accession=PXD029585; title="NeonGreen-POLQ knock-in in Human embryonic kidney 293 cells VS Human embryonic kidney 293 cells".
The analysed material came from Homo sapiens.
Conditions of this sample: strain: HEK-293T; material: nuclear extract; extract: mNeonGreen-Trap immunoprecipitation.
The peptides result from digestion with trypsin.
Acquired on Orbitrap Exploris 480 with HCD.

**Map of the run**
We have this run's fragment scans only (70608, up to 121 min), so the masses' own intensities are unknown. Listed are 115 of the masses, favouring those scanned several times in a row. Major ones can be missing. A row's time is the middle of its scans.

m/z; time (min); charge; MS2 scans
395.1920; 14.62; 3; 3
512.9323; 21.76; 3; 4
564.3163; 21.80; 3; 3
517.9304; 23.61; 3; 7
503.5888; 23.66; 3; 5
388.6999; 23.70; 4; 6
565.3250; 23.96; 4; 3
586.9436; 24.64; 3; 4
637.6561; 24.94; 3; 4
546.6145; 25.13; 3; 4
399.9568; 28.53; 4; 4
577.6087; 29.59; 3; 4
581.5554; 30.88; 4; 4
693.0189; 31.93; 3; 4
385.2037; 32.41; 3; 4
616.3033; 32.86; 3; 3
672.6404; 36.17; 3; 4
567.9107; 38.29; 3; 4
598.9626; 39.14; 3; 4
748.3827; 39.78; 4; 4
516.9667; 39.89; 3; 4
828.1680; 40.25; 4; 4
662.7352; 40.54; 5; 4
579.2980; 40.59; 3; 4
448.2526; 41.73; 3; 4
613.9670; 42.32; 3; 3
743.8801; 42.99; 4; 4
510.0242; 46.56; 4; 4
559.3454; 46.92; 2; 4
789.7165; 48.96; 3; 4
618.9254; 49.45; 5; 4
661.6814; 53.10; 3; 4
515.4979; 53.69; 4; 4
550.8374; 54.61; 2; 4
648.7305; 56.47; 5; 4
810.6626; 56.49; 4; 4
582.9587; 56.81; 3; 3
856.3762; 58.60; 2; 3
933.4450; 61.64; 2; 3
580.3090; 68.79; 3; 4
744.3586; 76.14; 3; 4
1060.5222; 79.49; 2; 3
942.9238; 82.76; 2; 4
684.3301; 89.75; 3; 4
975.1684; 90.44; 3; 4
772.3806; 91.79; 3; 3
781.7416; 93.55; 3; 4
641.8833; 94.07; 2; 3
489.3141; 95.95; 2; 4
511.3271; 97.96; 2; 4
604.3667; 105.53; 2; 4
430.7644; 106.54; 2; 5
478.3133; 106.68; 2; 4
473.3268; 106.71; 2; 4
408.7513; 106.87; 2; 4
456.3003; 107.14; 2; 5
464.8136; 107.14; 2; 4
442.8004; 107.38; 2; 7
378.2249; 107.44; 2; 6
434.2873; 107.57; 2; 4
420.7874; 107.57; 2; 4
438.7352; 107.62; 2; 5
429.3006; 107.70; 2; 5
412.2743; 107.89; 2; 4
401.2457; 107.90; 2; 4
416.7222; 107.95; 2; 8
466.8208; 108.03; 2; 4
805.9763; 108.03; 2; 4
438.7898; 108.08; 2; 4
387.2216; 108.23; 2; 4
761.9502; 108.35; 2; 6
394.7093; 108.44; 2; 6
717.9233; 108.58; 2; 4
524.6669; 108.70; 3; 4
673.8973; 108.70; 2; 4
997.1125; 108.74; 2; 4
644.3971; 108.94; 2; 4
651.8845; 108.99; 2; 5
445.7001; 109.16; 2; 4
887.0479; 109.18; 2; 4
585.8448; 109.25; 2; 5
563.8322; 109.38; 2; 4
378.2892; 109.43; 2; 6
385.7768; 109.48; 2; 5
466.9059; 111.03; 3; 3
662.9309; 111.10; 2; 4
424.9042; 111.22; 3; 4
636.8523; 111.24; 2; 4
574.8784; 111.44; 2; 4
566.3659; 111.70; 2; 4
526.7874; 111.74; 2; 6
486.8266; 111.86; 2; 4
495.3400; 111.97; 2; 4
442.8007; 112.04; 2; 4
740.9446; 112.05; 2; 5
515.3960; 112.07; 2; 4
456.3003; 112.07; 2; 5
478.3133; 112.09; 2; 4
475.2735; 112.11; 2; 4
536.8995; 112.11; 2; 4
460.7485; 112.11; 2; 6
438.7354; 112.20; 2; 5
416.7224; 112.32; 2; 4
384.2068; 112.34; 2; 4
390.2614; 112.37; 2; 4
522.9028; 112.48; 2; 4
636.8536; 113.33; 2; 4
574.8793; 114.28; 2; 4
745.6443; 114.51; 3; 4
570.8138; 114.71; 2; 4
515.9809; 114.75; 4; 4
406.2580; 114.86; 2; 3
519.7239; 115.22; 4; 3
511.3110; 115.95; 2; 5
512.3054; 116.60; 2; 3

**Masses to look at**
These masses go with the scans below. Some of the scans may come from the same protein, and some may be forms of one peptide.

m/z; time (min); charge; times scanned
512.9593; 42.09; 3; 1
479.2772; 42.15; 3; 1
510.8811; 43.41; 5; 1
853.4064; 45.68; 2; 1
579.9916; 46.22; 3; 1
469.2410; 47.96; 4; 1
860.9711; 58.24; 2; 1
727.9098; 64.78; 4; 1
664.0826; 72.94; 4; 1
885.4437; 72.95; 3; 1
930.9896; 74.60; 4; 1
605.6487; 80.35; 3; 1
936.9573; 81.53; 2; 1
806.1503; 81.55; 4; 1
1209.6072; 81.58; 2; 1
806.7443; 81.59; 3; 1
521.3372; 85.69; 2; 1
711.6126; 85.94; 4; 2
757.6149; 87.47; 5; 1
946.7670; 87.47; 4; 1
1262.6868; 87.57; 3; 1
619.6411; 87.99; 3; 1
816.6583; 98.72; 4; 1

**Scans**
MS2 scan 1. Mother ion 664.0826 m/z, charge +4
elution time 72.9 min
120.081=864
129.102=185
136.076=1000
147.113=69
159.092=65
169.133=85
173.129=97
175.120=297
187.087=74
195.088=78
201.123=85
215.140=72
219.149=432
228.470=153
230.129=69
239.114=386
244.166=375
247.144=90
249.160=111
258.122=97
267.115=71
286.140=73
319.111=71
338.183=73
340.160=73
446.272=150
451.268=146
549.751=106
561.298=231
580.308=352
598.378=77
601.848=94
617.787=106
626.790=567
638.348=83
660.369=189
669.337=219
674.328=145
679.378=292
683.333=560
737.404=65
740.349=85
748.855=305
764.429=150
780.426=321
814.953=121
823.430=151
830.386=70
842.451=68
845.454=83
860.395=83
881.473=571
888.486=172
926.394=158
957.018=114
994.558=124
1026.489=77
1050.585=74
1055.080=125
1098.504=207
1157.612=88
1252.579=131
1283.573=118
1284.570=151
Ions assigned: 175.12 (y1+ +R), 338.18 (y2+ +Y), 451.27 (y3+ +L), 580.31 (y4+ +E), 679.38 (y5+ +V), 780.43 (y6+ +T), 881.47 (y7+ +T), 994.56 (y8+ +L), 1157.61 (y9+ +Y), 239.11 (b2+ +TH), 340.16 (b3+ +T), 1098.50 (b10+), 549.75 (b10++), 1252.58 (b12+ +PG), 626.79 (b12++), 683.33 (b13++ +I), 748.86 (b14++ +M), 830.39 (b15++ +Y), 617.79 (b12-H2O++), 674.33 (b13-H2O++), 740.35 (b14-NH3++), 173.13 (int TV-CO), 201.12 (int TV), 215.14 (int LT), 136.08 (imm. Y)
Possible peptides:
- THTMLGREGDPGIMYLTTVELYR - confident, 99%
From: Kinesin-like protein KIF18B (KIF18B, Q86Y91)

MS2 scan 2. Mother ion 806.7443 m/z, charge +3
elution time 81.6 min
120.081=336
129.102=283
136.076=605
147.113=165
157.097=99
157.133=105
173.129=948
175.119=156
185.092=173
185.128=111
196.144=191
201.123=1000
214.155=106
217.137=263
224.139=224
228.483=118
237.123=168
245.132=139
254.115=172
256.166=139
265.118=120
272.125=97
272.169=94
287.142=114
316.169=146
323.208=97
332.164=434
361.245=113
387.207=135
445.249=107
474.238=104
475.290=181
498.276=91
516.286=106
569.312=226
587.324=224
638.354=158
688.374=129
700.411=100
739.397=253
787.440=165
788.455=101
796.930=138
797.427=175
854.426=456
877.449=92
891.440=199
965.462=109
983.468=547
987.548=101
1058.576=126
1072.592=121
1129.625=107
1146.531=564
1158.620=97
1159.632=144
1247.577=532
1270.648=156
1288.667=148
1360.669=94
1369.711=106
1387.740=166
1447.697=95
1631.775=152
Ions assigned: 147.11 (y1+ +K), 361.25 (y3+ +TL), 475.29 (y4+ +N), 638.35 (y5+ +Y), 739.40 (y6+ +T), 854.43 (y7+ +D), 983.47 (y8+ +E), 1146.53 (y9+ +Y), 1247.58 (y10+ +T), 1360.67 (y11+ +L), 1447.70 (y12+ +S), 1631.78 (y14+ +PS), 201.12 (b2+ +TV), 332.16 (b3+ +M), 445.25 (b4+ +I), 516.29 (b5+ +A), 587.32 (b6+ +A), 700.41 (b7+ +I), 787.44 (b8+ +S), 129.10 (y1-H2O+), 965.46 (y8-H2O+), 498.28 (b5-H2O+), 569.31 (b6-H2O+), 173.13 (a2+), 157.10 (int SP-CO), 157.13 (int IA-CO), 185.09 (int SP), 185.13 (int IA), 217.14 (int MI-CO), 237.12 (int TY-CO), 245.13 (int MI), 254.12 (int SPS-H2O), 256.17 (int IAA), 265.12 (int TY), 272.13 (int SPS), 316.17 (int MIA), 387.21 (int MIAA), 136.08 (imm. Y)
Possible peptides:
- TVMIAAISPSSLTYEDTYNTLK - confident, 99%
From: Kinesin-like protein KIF18B (KIF18B, Q86Y91)

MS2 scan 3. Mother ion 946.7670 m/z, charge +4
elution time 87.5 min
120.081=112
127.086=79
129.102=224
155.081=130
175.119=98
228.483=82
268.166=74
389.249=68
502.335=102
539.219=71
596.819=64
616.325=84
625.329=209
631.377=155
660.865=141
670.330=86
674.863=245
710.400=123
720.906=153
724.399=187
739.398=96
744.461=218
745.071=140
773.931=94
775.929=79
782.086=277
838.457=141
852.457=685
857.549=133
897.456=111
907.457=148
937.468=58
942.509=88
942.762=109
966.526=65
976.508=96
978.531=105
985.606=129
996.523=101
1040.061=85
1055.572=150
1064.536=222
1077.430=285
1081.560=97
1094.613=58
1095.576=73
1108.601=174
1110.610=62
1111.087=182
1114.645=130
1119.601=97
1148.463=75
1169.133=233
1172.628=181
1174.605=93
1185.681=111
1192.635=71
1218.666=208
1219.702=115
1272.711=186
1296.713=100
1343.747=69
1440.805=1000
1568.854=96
Ions assigned: 175.12 (y1+ +R), 389.25 (y3+ +LT), 502.34 (y4+ +I), 631.38 (y5+ +E), 744.46 (y6+ +L), 857.55 (y7+ +L), 985.61 (y8+ +Q), 1114.65 (y9+ +E), 1185.68 (y10+ +A), 1272.71 (y11+ +S), 1343.75 (y12+ +A), 1440.81 (y13+ +P), 720.91 (y13++), 1568.85 (y14+ +Q), 1055.57 (y19++), 1119.60 (y20++ +Q), 1169.13 (y21++ +V), 1218.67 (y22++ +V), 1296.71 (y24++ +GV), 155.08 (b2+ +GP), 268.17 (b3+ +L), 852.46 (b8+), 1064.54 (b10+ +PD), 1192.64 (b11+ +K), 596.82 (b11++), 625.33 (b12++ +G), 674.86 (b13++ +V), 724.40 (b14++ +V), 773.93 (b15++ +V), 966.53 (b19++), 1040.06 (b20++ +F), 1108.60 (b21++ +H), 739.40 (b21+++), 1172.63 (b22++ +Q), 782.09 (b22+++), 976.51 (b28+++), 775.93 (y14-H2O++), 1111.09 (y20-NH3++), 616.33 (b12-H2O++), 127.09 (a2+), 942.51 (precursor-NH3++++), 120.08 (imm. F), 942.76 (precursor-NH3++++ iso1)
Possible peptides:
- GPLAIREDPDKGVVVQGLSFHQPASAEQLLEILTR - confident, 99%
From: Kinesin-like protein KIF18B (KIF18B, Q86Y91)

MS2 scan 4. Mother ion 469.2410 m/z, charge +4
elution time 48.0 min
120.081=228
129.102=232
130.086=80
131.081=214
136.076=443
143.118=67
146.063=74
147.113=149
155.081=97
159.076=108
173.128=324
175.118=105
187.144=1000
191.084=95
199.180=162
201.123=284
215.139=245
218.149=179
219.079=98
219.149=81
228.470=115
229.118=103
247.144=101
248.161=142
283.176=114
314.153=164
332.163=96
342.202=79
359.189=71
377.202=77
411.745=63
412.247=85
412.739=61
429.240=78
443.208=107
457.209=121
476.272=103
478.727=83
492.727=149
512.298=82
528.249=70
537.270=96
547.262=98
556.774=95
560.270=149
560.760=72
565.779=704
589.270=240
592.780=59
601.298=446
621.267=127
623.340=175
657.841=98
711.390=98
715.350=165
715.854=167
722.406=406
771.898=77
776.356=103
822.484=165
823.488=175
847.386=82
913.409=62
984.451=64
Ions assigned: 147.11 (y1+ +K), 218.15 (y2+ +A), 537.27 (y10++), 565.78 (y11++ +G), 601.30 (y12++ +A), 657.84 (y13++ +L), 715.35 (y14++ +D), 771.90 (y15++ +I), 219.08 (b2+ +MS), 332.16 (b3+ +L), 560.27 (b5+ +ID), 129.10 (y1-H2O+), 130.09 (y1-NH3+), 201.12 (y2-NH3+), 556.77 (y11-H2O++), 592.78 (y12-NH3++), 314.15 (b3-H2O+), 191.08 (a2+), 342.20 (int LID), 715.85 (y14++ iso1)
Possible peptides:
- MSLIDLAGSERASSTHAK - confident, 99%
From: Kinesin-like protein KIF18B (KIF18B, Q86Y91)
Probable co-eluting peptide: TIVFVETK (2+, m/z 468.77): 215.14 (b2+), 248.16 (y2+), 377.20 (y3+), 476.27 (y4+), 623.34 (y5+), 722.41 (y6+)

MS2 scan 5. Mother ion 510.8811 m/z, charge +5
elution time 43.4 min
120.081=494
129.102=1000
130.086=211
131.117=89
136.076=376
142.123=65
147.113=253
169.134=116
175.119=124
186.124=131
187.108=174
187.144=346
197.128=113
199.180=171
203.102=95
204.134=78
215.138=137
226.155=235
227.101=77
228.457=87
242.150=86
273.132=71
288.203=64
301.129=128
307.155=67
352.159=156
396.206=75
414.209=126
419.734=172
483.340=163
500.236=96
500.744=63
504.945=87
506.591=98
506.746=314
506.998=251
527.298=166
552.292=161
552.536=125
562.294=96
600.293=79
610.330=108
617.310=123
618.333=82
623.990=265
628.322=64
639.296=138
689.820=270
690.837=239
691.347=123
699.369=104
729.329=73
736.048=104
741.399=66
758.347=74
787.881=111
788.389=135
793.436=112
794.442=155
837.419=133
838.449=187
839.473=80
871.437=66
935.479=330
Ions assigned: 147.11 (y1+ +K), 562.29 (y5+), 307.16 (y8+++ +ELD), 617.31 (y11++ +SAR), 690.84 (y12++ +F), 506.59 (y13+++ +H), 787.88 (y14++ +G), 837.42 (y15++ +V), 935.48 (y17++ +PV), 623.99 (y17+++), 215.14 (b2+ +LT), 129.10 (y1-H2O+), 130.09 (y1-NH3+), 197.13 (b2-H2O+), 187.14 (a2+), 120.08 (imm. F), 788.39 (y14++ iso1)
Possible peptides:
- LTLQPKPVVGHFSARELDGDRSK - probable, 90%
From: Kinesin-like protein KIF18B (KIF18B, Q86Y91)

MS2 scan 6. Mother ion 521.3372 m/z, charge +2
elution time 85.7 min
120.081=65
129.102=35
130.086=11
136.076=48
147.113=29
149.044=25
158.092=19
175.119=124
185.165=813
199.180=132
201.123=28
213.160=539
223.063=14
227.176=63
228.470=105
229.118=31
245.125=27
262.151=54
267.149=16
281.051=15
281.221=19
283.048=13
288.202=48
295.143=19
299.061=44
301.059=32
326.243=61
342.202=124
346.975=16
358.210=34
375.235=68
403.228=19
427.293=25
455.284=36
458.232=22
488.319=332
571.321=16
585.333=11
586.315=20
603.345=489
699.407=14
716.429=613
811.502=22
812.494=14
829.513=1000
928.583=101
Ions assigned: 175.12 (y1+ +R), 262.15 (y2+ +S), 375.24 (y3+ +L), 603.35 (y5+ +EV), 716.43 (y6+ +L), 829.51 (y7+ +I), 928.58 (y8+ +V), 213.16 (b2+ +LV), 326.24 (b3+ +I), 158.09 (y1-NH3+), 245.13 (y2-NH3+), 358.21 (y3-NH3+), 585.33 (y5-H2O+), 586.32 (y5-NH3+), 699.41 (y6-NH3+), 811.50 (y7-H2O+), 812.49 (y7-NH3+), 185.17 (a2+), 199.18 (int IL-CO), 201.12 (int LS), 227.18 (int IL), 229.12 (int EV), 342.20 (int LEV), 455.28 (int VILE)
Possible peptides:
- LVILEVLSR - confident, 99%
From: Sperm-associated antigen 5 (SPAG5, Q96R06)

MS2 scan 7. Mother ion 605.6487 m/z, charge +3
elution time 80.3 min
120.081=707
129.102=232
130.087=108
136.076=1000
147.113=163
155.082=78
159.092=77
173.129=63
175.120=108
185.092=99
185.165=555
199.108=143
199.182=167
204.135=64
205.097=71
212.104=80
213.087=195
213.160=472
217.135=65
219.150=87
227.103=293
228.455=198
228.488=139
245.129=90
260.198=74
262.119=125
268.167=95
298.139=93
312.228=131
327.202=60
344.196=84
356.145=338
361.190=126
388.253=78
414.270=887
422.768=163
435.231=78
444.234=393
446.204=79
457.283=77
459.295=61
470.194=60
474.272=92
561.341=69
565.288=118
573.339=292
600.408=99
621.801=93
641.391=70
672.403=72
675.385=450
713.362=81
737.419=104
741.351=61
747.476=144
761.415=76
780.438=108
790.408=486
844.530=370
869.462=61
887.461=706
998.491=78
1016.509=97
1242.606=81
Ions assigned: 147.11 (y1+ +K), 260.20 (y2+ +L), 414.27 (y4+ +PG), 561.34 (y5+ +F), 675.39 (y7+ +GG), 790.41 (y8+ +D), 887.46 (y9+ +P), 444.23 (y9++), 1016.51 (y10+ +E), 1242.61 (y12+ +PE), 621.80 (y12++), 213.16 (b2+ +VL), 312.23 (b3+ +V), 459.30 (b4+ +F), 573.34 (b5+ +N), 129.10 (y1-H2O+), 130.09 (y1-NH3+), 435.23 (y9-H2O++), 998.49 (y10-H2O+), 185.17 (a2+), 155.08 (int PG), 185.09 (int PD-CO), 199.11 (int PE-CO), 212.10 (int NP), 213.09 (int PD), 217.14 (int FP-CO), 227.10 (int PE), 245.13 (int FP), 262.12 (int FN), 268.17 (int PGL), 356.15 (int PEE), 361.19 (int VFN), 474.27 (int LVFN), 120.08 (imm. F)
Possible peptides:
- VLVFNPEEPDGGFPGLK - confident, 99%
From: Kinesin-like protein KIF18B (KIF18B, Q86Y91)
Probable co-eluting peptide: FGYPFVIIAGK (2+, m/z 606.35): 204.14 (y2+), 205.10 (b2+), 388.25 (y4+), 600.41 (y6+), 747.48 (y7+), 844.53 (y8+)

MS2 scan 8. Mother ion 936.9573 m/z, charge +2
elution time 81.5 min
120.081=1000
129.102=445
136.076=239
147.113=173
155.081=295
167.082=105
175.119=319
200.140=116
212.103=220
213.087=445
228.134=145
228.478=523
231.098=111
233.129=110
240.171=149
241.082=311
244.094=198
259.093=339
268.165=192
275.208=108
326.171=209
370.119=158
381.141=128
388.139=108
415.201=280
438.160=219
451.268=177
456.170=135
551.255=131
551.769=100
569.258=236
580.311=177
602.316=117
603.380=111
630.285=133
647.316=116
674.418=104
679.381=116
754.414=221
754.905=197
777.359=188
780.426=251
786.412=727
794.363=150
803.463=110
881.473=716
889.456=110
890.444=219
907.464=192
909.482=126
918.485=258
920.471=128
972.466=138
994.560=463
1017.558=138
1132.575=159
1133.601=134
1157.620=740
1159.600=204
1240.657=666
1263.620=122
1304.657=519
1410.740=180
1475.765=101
Compared with scan 1, the neutral mass is about 780.40 Da lighter. Recurring here: scan 1's y1+, y3+, y4+, y5+, y6+, y7+, y8+ and y9+.
Ions assigned: 175.12 (y1+ +R), 451.27 (y3+ +LY), 580.31 (y4+ +E), 679.38 (y5+ +V), 780.43 (y6+ +T), 881.47 (y7+ +T), 994.56 (y8+ +L), 1157.62 (y9+ +Y), 1304.66 (y10+ +M(ox)), 786.41 (y13++ +PGI), 456.17 (b5+), 569.26 (b6+ +I), 1240.66 (y10-CH4SO+), 754.41 (y13-CH4SO++), 381.14 (b4-H2O+), 438.16 (b5-H2O+), 268.17 (int PGI), 415.20 (int PGIM(ox)), 136.08 (imm. Y)
Possible peptides:
- EGDPGIM(ox)YLTTVELYR - confident, 99%
From: Kinesin-like protein KIF18B (KIF18B, Q86Y91)

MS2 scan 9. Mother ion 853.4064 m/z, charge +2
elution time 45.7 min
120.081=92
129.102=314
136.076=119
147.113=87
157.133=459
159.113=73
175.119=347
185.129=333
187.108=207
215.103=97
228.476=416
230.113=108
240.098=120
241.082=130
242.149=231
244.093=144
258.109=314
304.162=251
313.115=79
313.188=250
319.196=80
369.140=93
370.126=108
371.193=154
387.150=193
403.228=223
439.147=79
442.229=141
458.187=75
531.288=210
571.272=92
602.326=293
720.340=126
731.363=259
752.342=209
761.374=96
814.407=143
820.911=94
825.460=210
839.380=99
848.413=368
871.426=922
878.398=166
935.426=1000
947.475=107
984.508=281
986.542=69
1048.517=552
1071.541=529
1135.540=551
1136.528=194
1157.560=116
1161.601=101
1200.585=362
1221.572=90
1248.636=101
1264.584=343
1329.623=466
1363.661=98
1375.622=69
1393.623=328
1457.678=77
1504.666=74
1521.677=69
Ions assigned: 175.12 (y1+ +R), 304.16 (y2+ +E), 403.23 (y3+ +V), 531.29 (y4+ +Q), 602.33 (y5+ +A), 731.36 (y6+ +E), 878.40 (y7+ +M(ox)), 935.43 (y8+ +G), 1048.52 (y9+ +L), 1135.54 (y10+ +S), 1264.58 (y11+ +E), 1393.62 (y12+ +E), 1521.68 (y13+ +Q), 185.13 (b2+ +AL), 313.19 (b3+ +Q), 442.23 (b4+ +E), 571.27 (b5+ +E), 814.41 (y7-CH4SO+), 871.43 (y8-CH4SO+), 984.51 (y9-CH4SO+), 1071.54 (y10-CH4SO+), 1200.59 (y11-CH4SO+), 1329.62 (y12-CH4SO+), 1375.62 (y12-H2O+), 1457.68 (y13-CH4SO+), 1504.67 (y13-NH3+), 752.34 (y13-H2O++), 157.13 (a2+), 230.11 (int QE-CO), 240.10 (int QE-H2O), 242.15 (int LQ), 258.11 (int QE), 369.14 (int QEE-H2O), 371.19 (int LQE), 387.15 (int QEE)
Possible peptides:
- ALQEESLGM(ox)EAQVER - confident, 99%
From: Kinesin-like protein KIF18B (KIF18B, Q86Y91)

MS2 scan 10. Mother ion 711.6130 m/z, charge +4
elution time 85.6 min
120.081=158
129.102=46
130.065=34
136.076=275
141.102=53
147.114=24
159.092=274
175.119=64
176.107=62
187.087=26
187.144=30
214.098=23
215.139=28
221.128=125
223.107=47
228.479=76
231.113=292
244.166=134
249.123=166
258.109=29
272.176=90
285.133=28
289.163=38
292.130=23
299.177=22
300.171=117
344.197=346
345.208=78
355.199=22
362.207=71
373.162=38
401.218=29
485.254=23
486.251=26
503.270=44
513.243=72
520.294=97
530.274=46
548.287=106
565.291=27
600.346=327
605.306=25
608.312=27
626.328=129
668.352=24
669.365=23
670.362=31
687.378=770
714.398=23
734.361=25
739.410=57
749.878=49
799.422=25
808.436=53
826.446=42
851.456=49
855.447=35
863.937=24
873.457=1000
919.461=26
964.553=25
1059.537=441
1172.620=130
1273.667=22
Ions assigned: 147.11 (y1+ +K), 244.17 (y2+ +P), 714.40 (y6+), 851.46 (y7+ +H), 964.55 (y8+ +I), 668.35 (y11++ +NEQ), 749.88 (y12++ +Y), 799.42 (y13++ +V), 863.94 (y14++ +E), 285.13 (b2+ +HF), 513.24 (b4+ +EV), 626.33 (b5+ +L), 739.41 (b6+ +I), 826.45 (b7+ +S), 129.10 (y1-H2O+), 355.20 (y3-H2O+), 919.46 (y15-NH3++), 608.31 (b5-H2O+), 808.44 (b7-H2O+), 486.25 (b8-H2O++), 485.25 (a4+), 120.08 (imm. F), 136.08 (imm. Y)
Possible peptides:
- HFEVLISYQEVYNEQIHDLLEPK - confident, 99%
From: Kinesin-like protein KIF18B (KIF18B, Q86Y91)
Probable co-eluting peptide: FTLWWSPTINR (2+, m/z 710.87): 175.12 (y1+), 249.12 (b2+), 289.16 (y2+), 362.21 (b3+), 548.29 (b4+), 600.35 (y5+), 687.38 (y6+), 734.36 (b5+), 873.46 (y7+), 1059.54 (y8+), 1172.62 (y9+), 1273.67 (y10+)

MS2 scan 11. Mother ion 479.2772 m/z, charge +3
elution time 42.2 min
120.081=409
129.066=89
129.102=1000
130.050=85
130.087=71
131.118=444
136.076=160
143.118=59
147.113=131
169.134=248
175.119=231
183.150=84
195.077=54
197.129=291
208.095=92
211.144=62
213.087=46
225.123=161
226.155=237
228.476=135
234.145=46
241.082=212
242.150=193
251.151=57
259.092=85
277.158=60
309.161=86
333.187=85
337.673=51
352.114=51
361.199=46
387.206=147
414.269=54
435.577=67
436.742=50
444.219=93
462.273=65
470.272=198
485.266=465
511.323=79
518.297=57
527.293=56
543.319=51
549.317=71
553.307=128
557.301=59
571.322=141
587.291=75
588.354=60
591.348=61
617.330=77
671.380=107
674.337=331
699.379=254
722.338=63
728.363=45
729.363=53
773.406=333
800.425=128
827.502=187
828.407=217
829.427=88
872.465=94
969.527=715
Ions assigned: 175.12 (y1+ +R), 333.19 (y3+ +SA), 309.16 (y5++ +HF), 674.34 (y6+ +G), 337.67 (y6++), 773.41 (y7+ +V), 387.21 (y7++), 872.47 (y8+ +V), 436.74 (y8++), 969.53 (y9+ +P), 485.27 (y9++), 549.32 (y10++ +K), 242.15 (b2+ +LQ), 225.12 (b2-NH3+), 470.27 (b9-NH3++), 543.32 (b10-H2O++), 120.08 (imm. F)
Possible peptides:
- LQPKPVVGHFSAR - confident, 99%
From: Kinesin-like protein KIF18B (KIF18B, Q86Y91)

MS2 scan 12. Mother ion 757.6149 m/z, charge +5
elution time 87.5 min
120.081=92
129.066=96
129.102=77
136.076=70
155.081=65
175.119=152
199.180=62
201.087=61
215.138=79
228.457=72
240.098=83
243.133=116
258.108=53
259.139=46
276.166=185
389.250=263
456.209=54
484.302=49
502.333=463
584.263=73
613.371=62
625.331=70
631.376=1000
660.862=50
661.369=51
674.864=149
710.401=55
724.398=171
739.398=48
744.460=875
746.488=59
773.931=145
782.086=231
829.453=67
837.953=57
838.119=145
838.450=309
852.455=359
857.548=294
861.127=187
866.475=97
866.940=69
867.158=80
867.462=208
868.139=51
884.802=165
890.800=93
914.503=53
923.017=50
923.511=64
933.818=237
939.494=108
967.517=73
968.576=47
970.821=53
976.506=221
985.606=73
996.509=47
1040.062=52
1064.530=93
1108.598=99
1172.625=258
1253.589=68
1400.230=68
Same neutral mass as scan 3, at another charge and at about the same time. The peaks in common include scan 3's b28+++, y1+, y3+, y4+, y5+, y6+, y7+ and y8+.
Ions assigned: 175.12 (y1+ +R), 276.17 (y2+ +T), 389.25 (y3+ +L), 502.33 (y4+ +I), 631.38 (y5+ +E), 744.46 (y6+ +L), 857.55 (y7+ +L), 985.61 (y8+ +Q), 155.08 (b2+ +GP), 852.46 (b8+), 1064.53 (b10+ +PD), 625.33 (b12++ +KG), 674.86 (b13++ +V), 724.40 (b14++ +V), 773.93 (b15++ +V), 837.95 (b16++ +Q), 866.48 (b17++ +G), 923.02 (b18++ +L), 1040.06 (b20++ +SF), 1108.60 (b21++ +H), 739.40 (b21+++), 1172.63 (b22++ +Q), 782.09 (b22+++), 838.12 (b24+++ +PA), 890.80 (b26+++ +SA), 1400.23 (b27++ +E), 933.82 (b27+++), 976.51 (b28+++ +Q), 259.14 (y2-NH3+), 613.37 (y5-H2O+), 968.58 (y8-NH3+), 484.30 (y8-H2O++), 829.45 (b16-NH3++), 914.50 (b18-NH3++), 201.09 (int AE), 215.14 (int LT), 240.10 (int EQ-H2O), 243.13 (int LE), 258.11 (int EQ), 456.21 (int DPDK), 584.26 (int PASAEQ), 120.08 (imm. F), 838.45 (b24+++ iso1), 923.51 (b18++ iso1)
Possible peptides:
- GPLAIREDPDKGVVVQGLSFHQPASAEQLLEILTR - confident, 99%
From: Kinesin-like protein KIF18B (KIF18B, Q86Y91)

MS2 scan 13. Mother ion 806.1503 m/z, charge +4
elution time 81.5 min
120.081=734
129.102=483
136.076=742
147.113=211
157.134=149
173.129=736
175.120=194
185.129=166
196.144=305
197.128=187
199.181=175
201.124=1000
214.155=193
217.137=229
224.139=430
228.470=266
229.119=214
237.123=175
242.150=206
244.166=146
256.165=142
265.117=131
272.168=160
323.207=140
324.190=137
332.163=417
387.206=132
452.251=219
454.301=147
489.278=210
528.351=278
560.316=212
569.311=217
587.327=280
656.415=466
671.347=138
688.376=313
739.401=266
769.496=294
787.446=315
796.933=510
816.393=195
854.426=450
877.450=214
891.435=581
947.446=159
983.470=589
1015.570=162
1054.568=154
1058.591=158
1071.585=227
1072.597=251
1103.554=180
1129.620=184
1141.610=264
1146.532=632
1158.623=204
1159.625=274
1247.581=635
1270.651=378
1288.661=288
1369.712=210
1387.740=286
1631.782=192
Ions assigned: 147.11 (y1+ +K), 739.40 (y6+), 854.43 (y7+ +D), 983.47 (y8+ +E), 1146.53 (y9+ +Y), 1631.78 (y14+), 816.39 (y14++), 1247.58 (b12+), 129.10 (y1-H2O+), 256.17 (int IAA), 332.16 (int TVM), 387.21 (int MIAA), 136.08 (imm. Y)
Possible peptides:
- DSLGGNCRTVMIAAISPSSLTYEDTYNTLK as its M+1 isotope - possible, 55%
From: Kinesin-like protein KIF18B (KIF18B, Q86Y91), if the peptide is right

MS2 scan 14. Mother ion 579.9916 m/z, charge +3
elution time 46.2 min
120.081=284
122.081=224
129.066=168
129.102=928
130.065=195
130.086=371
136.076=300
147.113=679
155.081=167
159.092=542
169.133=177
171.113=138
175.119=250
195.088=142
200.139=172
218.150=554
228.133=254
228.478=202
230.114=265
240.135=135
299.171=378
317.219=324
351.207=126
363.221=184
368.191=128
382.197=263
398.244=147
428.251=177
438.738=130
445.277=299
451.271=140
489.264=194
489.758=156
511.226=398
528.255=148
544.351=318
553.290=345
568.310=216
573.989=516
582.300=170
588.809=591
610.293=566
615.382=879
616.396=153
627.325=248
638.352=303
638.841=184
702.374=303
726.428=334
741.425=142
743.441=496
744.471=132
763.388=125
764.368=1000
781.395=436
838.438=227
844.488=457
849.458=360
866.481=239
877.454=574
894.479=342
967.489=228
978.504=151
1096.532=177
Ions assigned: 147.11 (y1+ +K), 218.15 (y2+ +A), 317.22 (y3+ +V), 445.28 (y4+ +Q), 544.35 (y5+ +V), 615.38 (y6+ +A), 743.44 (y7+ +Q), 844.49 (y8+ +T), 741.43 (y14++), 528.26 (b4+), 627.33 (b5+ +V), 781.40 (b7+ +PG), 894.48 (b8+ +L), 129.10 (y1-H2O+), 130.09 (y1-NH3+), 200.14 (y2-H2O+), 428.25 (y4-NH3+), 511.23 (b4-NH3+), 610.29 (b5-NH3+), 763.39 (b7-H2O+), 764.37 (b7-NH3+), 382.20 (b7-H2O++), 877.45 (b8-NH3+), 438.74 (b8-H2O++), 978.50 (b9-NH3+), 489.26 (b9-H2O++), 489.76 (b9-NH3++), 553.29 (b10-H2O++), 588.81 (b11-H2O++), 638.84 (b12-NH3++), 702.37 (b13-H2O++), 866.48 (a8+), 573.99 (precursor-H2O+++), 155.08 (int PG), 171.11 (int GL), 228.13 (int VQ), 230.11 (int TQ), 299.17 (int QAV), 568.31 (int PGLTQA)
Possible peptides:
- QQDRVPGLTQAVQVAK - confident, 99%
From: Kinesin-like protein KIF18B (KIF18B, Q86Y91)

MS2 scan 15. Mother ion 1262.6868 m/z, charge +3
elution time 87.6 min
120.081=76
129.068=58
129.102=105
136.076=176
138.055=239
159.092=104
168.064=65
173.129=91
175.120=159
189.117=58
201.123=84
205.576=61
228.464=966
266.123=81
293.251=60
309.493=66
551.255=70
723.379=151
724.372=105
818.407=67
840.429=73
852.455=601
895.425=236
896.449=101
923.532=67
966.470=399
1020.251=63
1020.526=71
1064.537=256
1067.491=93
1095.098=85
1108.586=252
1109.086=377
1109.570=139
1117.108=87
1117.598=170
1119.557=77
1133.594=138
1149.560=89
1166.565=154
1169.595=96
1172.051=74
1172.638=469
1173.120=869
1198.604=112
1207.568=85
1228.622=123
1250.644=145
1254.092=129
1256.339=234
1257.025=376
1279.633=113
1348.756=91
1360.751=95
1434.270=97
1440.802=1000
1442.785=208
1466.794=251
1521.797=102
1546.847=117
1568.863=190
Ions assigned: 175.12 (y1+ +R), 1440.80 (y13+), 1568.86 (y14+ +Q), 1360.75 (y25++), 1466.79 (y27++ +PD), 852.46 (b8+), 1064.54 (b10+ +PD), 1546.85 (b15+), 1108.59 (b21++), 1172.64 (b22++ +Q), 1256.34 (precursor-NH3+++), 120.08 (imm. F), 1109.09 (b21++ iso1)
Possible peptides:
- GPLAIREDPDKGVVVQGLSFHQPASAEQLLEILTR as its M+2 isotope - possible, 60%
From: Kinesin-like protein KIF18B (KIF18B, Q86Y91), if the peptide is right

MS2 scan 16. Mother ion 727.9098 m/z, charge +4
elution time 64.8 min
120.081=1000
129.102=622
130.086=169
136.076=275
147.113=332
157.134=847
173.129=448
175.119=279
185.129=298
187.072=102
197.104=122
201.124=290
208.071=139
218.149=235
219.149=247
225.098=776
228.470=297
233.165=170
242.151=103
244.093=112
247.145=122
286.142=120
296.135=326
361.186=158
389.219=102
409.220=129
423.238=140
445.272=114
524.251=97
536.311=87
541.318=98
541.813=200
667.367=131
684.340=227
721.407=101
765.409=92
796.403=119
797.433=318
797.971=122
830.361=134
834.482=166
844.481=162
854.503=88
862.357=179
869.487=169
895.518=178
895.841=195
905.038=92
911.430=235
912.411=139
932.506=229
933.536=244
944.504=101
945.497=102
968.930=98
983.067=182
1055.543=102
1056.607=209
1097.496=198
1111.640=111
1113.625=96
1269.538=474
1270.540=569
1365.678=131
Against scan 14, this peptide measures about 1170.66 Da heavier. Recurring here: scan 14's y1+, y2+, y4+ and y8+.
Ions assigned: 147.11 (y1+ +K), 218.15 (y2+ +A), 445.27 (y4+ +QV), 844.48 (y8+), 1111.64 (y11+ +PGL), 869.49 (y16++), 933.54 (y17++ +K), 983.07 (y18++ +V), 1056.61 (y19++ +F), 895.52 (y24+++), 225.10 (b2+ +SH), 296.14 (b3+ +A), 409.22 (b4+ +I), 684.34 (b6+ +FQ), 797.43 (b7+ +I), 944.50 (b8+ +F), 765.41 (b20+++), 129.10 (y1-H2O+), 130.09 (y1-NH3+), 201.12 (y2-NH3+), 197.10 (a2+), 389.22 (int IFQ), 120.08 (imm. F)
Possible peptides:
- SHAIFQIFVKQQDRVPGLTQAVQVAK - confident, 99%
From: Kinesin-like protein KIF18B (KIF18B, Q86Y91)
Probable co-eluting peptide: AIGDGEDEMLFTR (2+, m/z 727.34): 175.12 (y1+), 185.13 (b2+), 242.15 (b3+), 423.24 (y3+), 796.40 (y6+), 911.43 (y7+), 1097.50 (y9+), 1269.54 (y11+)

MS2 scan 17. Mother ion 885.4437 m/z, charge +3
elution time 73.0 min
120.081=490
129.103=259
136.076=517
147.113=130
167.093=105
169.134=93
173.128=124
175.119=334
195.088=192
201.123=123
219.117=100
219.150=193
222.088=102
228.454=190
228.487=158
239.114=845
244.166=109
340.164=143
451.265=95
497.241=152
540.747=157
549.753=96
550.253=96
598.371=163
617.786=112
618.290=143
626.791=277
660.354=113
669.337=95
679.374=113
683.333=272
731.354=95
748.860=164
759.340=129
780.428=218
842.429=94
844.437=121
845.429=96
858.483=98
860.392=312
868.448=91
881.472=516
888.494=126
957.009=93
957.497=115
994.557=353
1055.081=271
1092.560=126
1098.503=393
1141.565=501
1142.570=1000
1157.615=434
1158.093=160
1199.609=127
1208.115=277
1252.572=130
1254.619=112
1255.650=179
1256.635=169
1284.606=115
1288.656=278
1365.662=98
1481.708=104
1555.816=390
Ions assigned: 175.12 (y1+ +R), 451.27 (y3+ +LY), 679.37 (y5+ +VE), 780.43 (y6+ +T), 881.47 (y7+ +T), 994.56 (y8+ +L), 1157.62 (y9+ +Y), 1288.66 (y10+ +M), 1555.82 (y13+ +PGI), 1208.12 (y21++), 239.11 (b2+ +TH), 340.16 (b3+ +T), 1098.50 (b10+), 549.75 (b10++), 1252.57 (b12+ +PG), 626.79 (b12++), 1365.66 (b13+ +I), 683.33 (b13++), 748.86 (b14++ +M), 1199.61 (y21-NH3++), 540.75 (b10-H2O++), 617.79 (b12-H2O++), 173.13 (int TV-CO), 201.12 (int TV), 136.08 (imm. Y), 550.25 (b10++ iso1), 618.29 (b12-H2O++ iso1)
Possible peptides:
- THTMLGREGDPGIMYLTTVELYR as its M+1 isotope - confident, 99%
From: Kinesin-like protein KIF18B (KIF18B, Q86Y91)

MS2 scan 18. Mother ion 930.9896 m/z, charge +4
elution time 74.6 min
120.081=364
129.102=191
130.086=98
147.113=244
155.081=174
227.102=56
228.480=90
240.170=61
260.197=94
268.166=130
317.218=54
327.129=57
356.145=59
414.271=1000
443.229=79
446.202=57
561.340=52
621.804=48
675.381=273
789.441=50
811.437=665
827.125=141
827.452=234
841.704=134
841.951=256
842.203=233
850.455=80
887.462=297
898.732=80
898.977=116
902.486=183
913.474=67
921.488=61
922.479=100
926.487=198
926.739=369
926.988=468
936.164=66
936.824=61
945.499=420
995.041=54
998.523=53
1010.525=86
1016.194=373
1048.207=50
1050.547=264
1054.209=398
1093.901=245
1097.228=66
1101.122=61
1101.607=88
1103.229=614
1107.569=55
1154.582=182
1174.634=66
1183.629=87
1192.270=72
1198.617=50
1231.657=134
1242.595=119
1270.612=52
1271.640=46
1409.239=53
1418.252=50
Against scan 7, the neutral mass is about 1906.01 Da heavier. Shared peaks include that scan's y1+, y2+, y4+, y5+, y7+, y9+, y12+ and y12++.
Ions assigned: 147.11 (y1+ +K), 260.20 (y2+ +L), 317.22 (y3+ +G), 414.27 (y4+ +P), 561.34 (y5+ +F), 675.38 (y7+ +GG), 887.46 (y9+ +PD), 1242.60 (y12+ +PEE), 621.80 (y12++), 1050.55 (y19++), 841.70 (y30++++), 898.73 (y32++++ +LD), 443.23 (b7++), 811.44 (b14++), 827.13 (b21+++), 902.49 (b23+++ +PE), 945.50 (b24+++ +E), 1016.19 (b26+++ +PD), 1054.21 (b28+++ +GG), 1103.23 (b29+++ +F), 1154.58 (b31+++ +PG), 1192.27 (b32+++ +L), 129.10 (y1-H2O+), 130.09 (y1-NH3+), 1198.62 (y22-NH3++), 995.04 (b17-NH3++), 1174.63 (b20-NH3++), 1231.66 (b21-NH3++), 1409.24 (b24-NH3++), 926.49 (precursor-H2O++++), 926.74 (precursor-NH3++++), 155.08 (int PG), 227.10 (int PE), 268.17 (int PGL), 327.13 (int PDGG), 356.15 (int PEE), 120.08 (imm. F), 827.45 (b21+++ iso1), 841.95 (y30++++ iso1), 842.20 (y30++++ iso2), 898.98 (y32++++ iso1), 926.99 (precursor-NH3++++ iso1)
Possible peptides:
- ELDSQRRPVVQVVDERVLVFNPEEPDGGFPGLK - probable, 90%
From: Kinesin-like protein KIF18B (KIF18B, Q86Y91)

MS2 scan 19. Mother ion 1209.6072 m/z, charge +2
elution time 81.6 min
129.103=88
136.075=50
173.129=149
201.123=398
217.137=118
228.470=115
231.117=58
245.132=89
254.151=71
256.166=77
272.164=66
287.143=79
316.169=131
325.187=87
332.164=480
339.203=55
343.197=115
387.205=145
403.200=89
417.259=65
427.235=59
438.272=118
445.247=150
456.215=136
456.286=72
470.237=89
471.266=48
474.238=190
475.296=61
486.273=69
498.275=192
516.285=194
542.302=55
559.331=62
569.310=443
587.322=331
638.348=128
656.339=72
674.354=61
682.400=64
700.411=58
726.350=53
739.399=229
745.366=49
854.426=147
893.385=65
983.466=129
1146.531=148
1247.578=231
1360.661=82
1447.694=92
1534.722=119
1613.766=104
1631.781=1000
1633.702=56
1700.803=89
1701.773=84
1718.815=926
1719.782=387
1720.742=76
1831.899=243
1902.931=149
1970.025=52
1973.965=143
Same neutral mass as scan 2, in a different charge state and at about the same time. The peaks in common include that scan's y6+, y7+, y8+, y9+, y10+, y11+, y12+ and y14+.
Ions assigned: 638.35 (y5+), 739.40 (y6+ +T), 854.43 (y7+ +D), 983.47 (y8+ +E), 1146.53 (y9+ +Y), 1247.58 (y10+ +T), 1360.66 (y11+ +L), 1447.69 (y12+ +S), 1534.72 (y13+ +S), 1631.78 (y14+ +P), 1718.82 (y15+ +S), 1831.90 (y16+ +I), 1902.93 (y17+ +A), 1973.97 (y18+ +A), 201.12 (b2+ +TV), 332.16 (b3+ +M), 445.25 (b4+ +I), 516.29 (b5+ +A), 587.32 (b6+ +A), 700.41 (b7+ +I), 129.10 (y1-H2O+), 1613.77 (y14-H2O+), 1700.80 (y15-H2O+), 1701.77 (y15-NH3+), 427.24 (b4-H2O+), 498.28 (b5-H2O+), 569.31 (b6-H2O+), 682.40 (b7-H2O+), 173.13 (a2+), 559.33 (a6+), 217.14 (int MI-CO), 231.12 (int VM), 245.13 (int MI), 256.17 (int IAA), 316.17 (int MIA), 343.20 (int AAIS), 387.21 (int MIAA), 136.08 (imm. Y)
Possible peptides:
- TVMIAAISPSSLTYEDTYNTLK - confident, 99%
From: Kinesin-like protein KIF18B (KIF18B, Q86Y91)

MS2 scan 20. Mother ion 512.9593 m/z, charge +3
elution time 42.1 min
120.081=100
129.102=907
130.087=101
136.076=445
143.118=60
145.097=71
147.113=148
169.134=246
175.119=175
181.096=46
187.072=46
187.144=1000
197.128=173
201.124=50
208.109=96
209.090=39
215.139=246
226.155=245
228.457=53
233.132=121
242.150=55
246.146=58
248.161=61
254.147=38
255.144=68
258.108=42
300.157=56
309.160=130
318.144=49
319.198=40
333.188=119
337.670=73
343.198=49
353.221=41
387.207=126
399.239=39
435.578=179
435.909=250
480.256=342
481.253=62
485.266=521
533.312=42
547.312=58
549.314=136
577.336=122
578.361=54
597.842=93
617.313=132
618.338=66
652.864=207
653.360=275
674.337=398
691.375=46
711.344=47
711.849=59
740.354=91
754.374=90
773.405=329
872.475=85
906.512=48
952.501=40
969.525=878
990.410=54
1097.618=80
Relative to scan 11, this peptide measures about 101.05 Da heavier. Shared peaks include scan 11's y6+, y6++, y7+, y7++, y8+, y9+, y9++ and y10++. Moved by the same mass: scan 11's b2+ to 343.20 (b3+ here).
Ions assigned: 175.12 (y1+ +R), 333.19 (y3+ +SA), 480.26 (y4+ +F), 617.31 (y5+ +H), 309.16 (y5++), 674.34 (y6+ +G), 337.67 (y6++), 773.41 (y7+ +V), 387.21 (y7++), 872.48 (y8+ +V), 969.53 (y9+ +P), 485.27 (y9++), 1097.62 (y10+ +K), 549.31 (y10++), 597.84 (y11++ +P), 215.14 (b2+ +TL), 343.20 (b3+ +Q), 300.16 (y5-H2O++), 952.50 (y9-NH3+), 652.86 (y12-H2O++), 653.36 (y12-NH3++), 197.13 (b2-H2O+), 187.14 (a2+), 226.16 (int PK), 242.15 (int LQ), 353.22 (int PVVG), 120.08 (imm. F)
Possible peptides:
- TLQPKPVVGHFSAR - confident, 99%
From: Kinesin-like protein KIF18B (KIF18B, Q86Y91)

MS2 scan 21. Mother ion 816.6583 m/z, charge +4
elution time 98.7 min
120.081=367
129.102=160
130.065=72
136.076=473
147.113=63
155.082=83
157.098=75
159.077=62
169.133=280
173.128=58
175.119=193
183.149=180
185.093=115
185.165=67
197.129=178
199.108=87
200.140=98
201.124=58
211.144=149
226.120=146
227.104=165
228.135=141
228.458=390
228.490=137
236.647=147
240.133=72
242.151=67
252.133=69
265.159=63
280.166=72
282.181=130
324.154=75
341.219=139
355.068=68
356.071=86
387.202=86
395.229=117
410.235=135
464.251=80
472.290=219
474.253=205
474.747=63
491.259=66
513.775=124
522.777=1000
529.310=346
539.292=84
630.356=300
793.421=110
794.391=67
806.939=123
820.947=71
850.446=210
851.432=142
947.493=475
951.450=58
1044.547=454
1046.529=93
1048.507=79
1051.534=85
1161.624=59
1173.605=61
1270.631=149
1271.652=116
Ions assigned: 175.12 (y1+ +R), 472.29 (y4+ +PVT), 236.65 (y4++), 529.31 (y5+ +G), 265.16 (y5++), 630.36 (y6+ +T), 793.42 (y7+ +Y), 850.45 (y8+ +G), 947.49 (y9+ +P), 474.25 (y9++), 1044.55 (y10+ +P), 522.78 (y10++), 1173.61 (y11+ +E), 1270.63 (y12+ +P), 226.12 (b3+ +GAP), 410.24 (b5+ +LA), 228.14 (y4-NH3++), 513.78 (y10-H2O++), 155.08 (int PG), 157.10 (int PS-CO), 159.08 (int TG), 169.13 (int PV-CO), 173.13 (int SI-CO), 183.15 (int PL-CO), 185.09 (int PS), 197.13 (int PV), 199.11 (int PE-CO), 201.12 (int SI), 211.14 (int PL), 227.10 (int PE), 252.13 (int PPG), 282.18 (int APL), 324.15 (int PEP), 395.23 (int PSPL), 136.08 (imm. Y)
Possible peptides:
- GAPLAQELCSESIPVPSPLCPEPPGYTGPVTR as its M+1 isotope - probable, 85%
From: Kinesin-like protein KIF18B (KIF18B, Q86Y91)

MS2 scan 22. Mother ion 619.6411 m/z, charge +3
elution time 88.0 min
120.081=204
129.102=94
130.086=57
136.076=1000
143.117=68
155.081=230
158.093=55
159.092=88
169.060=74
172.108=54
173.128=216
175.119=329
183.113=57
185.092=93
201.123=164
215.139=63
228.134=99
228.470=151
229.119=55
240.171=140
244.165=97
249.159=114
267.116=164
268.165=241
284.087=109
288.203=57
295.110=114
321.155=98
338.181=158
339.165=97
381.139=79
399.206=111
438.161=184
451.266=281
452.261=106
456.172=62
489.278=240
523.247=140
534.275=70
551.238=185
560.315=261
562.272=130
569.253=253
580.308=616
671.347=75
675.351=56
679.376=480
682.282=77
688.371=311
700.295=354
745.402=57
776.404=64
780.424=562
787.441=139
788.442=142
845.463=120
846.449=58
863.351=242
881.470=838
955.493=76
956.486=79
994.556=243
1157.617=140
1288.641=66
Relative to scan 8, the neutral mass is about 16.00 Da lighter. Shared peaks include scan 8's y1+, y3+, y4+, y5+, y6+, y7+, y8+ and y9+.
Ions assigned: 175.12 (y1+ +R), 338.18 (y2+ +Y), 451.27 (y3+ +L), 580.31 (y4+ +E), 679.38 (y5+ +V), 780.42 (y6+ +T), 881.47 (y7+ +T), 994.56 (y8+ +L), 1157.62 (y9+ +Y), 456.17 (b5+), 569.25 (b6+ +I), 700.30 (b7+ +M), 863.35 (b8+ +Y), 158.09 (y1-NH3+), 321.16 (y2-NH3+), 169.06 (b2-H2O+), 284.09 (b3-H2O+), 381.14 (b4-H2O+), 438.16 (b5-H2O+), 682.28 (b7-H2O+), 155.08 (int PG), 173.13 (int TV-CO), 183.11 (int TV-H2O), 201.12 (int TV), 215.14 (int LT), 229.12 (int VE), 267.12 (int MY-CO), 268.17 (int PGI), 295.11 (int MY), 399.21 (int PGIM), 562.27 (int PGIMY), 675.35 (int PGIMYL), 136.08 (imm. Y)
Possible peptides:
- EGDPGIMYLTTVELYR - confident, 99%
From: Kinesin-like protein KIF18B (KIF18B, Q86Y91)

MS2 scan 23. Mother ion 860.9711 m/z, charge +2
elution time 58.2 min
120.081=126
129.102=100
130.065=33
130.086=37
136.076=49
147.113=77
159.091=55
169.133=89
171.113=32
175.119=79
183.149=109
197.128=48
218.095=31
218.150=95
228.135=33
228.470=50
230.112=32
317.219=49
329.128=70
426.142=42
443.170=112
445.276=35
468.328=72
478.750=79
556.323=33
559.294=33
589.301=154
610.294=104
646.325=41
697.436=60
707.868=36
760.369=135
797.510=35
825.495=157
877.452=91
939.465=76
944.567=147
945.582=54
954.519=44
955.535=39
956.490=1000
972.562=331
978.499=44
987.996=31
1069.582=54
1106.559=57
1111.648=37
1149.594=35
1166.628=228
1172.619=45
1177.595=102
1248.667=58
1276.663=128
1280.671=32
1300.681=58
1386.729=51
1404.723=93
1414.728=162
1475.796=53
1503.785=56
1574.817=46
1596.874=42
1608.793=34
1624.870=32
Against scan 14, the neutral mass is about 17.03 Da lighter. Recurring here: that scan's y1+, y2+, y3+ and y4+. Shifted by that mass: scan 14's b5+ to 610.29, b8+ to 877.45.
Ions assigned: 147.11 (y1+ +K), 218.15 (y2+ +A), 317.22 (y3+ +V), 445.28 (y4+ +Q), 1111.65 (y11+), 556.32 (y11++), 610.29 (b5+), 877.45 (b8+ +PGL), 978.50 (b9+ +T), 1106.56 (b10+ +Q), 1177.60 (b11+ +A), 589.30 (b11++), 1276.66 (b12+ +V), 1404.72 (b13+ +Q), 1503.79 (b14+ +V), 1574.82 (b15+ +A), 129.10 (y1-H2O+), 130.09 (y1-NH3+), 1149.59 (a11+), 1248.67 (a12+), 1475.80 (a14+)
Possible peptides:
- (pyro)-QQDRVPGLTQAVQVAK - confident, 99%
From: Kinesin-like protein KIF18B (KIF18B, Q86Y91)
Probable co-eluting peptide: RVLVTQQFPCQNPLPVNSGQAQR (3+, m/z 860.79): 175.12 (y1+), 468.33 (b4+), 559.29 (y5+), 646.33 (y6+), 697.44 (b6+), 760.37 (y7+), 825.50 (b7+), 956.49 (y9+), 972.56 (b8+), 1166.63 (y11+), 1172.62 (b10+), 1280.67 (y12+), 1300.68 (b11+), 1414.73 (b12+), 1608.79 (y15+), 1624.87 (b14+)

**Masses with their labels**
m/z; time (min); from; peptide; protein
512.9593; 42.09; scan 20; TLQPKPVVGHFSAR; KIF18B
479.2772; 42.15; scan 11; LQPKPVVGHFSAR; KIF18B
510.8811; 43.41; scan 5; LTLQPKPVVGHFSARELDGDRSK; KIF18B
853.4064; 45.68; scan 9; ALQEESLGM(ox)EAQVER; KIF18B
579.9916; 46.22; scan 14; QQDRVPGLTQAVQVAK; KIF18B
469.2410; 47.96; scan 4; MSLIDLAGSERASSTHAK; KIF18B
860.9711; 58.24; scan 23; (pyro)-QQDRVPGLTQAVQVAK; KIF18B
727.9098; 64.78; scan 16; SHAIFQIFVKQQDRVPGLTQAVQVAK; KIF18B
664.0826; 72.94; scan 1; THTMLGREGDPGIMYLTTVELYR; KIF18B
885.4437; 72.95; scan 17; THTMLGREGDPGIMYLTTVELYR as its M+1 isotope; KIF18B
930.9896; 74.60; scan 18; ELDSQRRPVVQVVDERVLVFNPEEPDGGFPGLK; KIF18B
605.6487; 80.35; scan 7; VLVFNPEEPDGGFPGLK; KIF18B
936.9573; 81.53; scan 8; EGDPGIM(ox)YLTTVELYR; KIF18B
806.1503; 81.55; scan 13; DSLGGNCRTVMIAAISPSSLTYEDTYNTLK as its M+1 isotope (uncertain); KIF18B, if the peptide is right
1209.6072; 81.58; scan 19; TVMIAAISPSSLTYEDTYNTLK; KIF18B
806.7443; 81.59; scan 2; TVMIAAISPSSLTYEDTYNTLK; KIF18B
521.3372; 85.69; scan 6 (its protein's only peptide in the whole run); LVILEVLSR; SPAG5 (rests on one peptide)
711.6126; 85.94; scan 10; HFEVLISYQEVYNEQIHDLLEPK; KIF18B
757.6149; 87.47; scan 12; GPLAIREDPDKGVVVQGLSFHQPASAEQLLEILTR; KIF18B
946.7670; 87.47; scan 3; GPLAIREDPDKGVVVQGLSFHQPASAEQLLEILTR; KIF18B
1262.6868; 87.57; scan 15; GPLAIREDPDKGVVVQGLSFHQPASAEQLLEILTR as its M+2 isotope (uncertain); KIF18B, if the peptide is right
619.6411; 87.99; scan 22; EGDPGIMYLTTVELYR; KIF18B
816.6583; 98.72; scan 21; GAPLAQELCSESIPVPSPLCPEPPGYTGPVTR as its M+1 isotope; KIF18B

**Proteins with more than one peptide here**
- Scans 1, 2, 3, 4, 5, 7, 8, 9, 10, 11, 12, 14, 16, 17, 18, 19, 20, 21, 22 and 23: 15 peptides of Kinesin-like protein KIF18B (KIF18B, Q86Y91). These scans cover residues 21-53, 116-138, 148-205, 224-267, 322-343, 426-440, 483-505 and 563-594 of its 852 residues. Scans 13 and 15 may belong here too.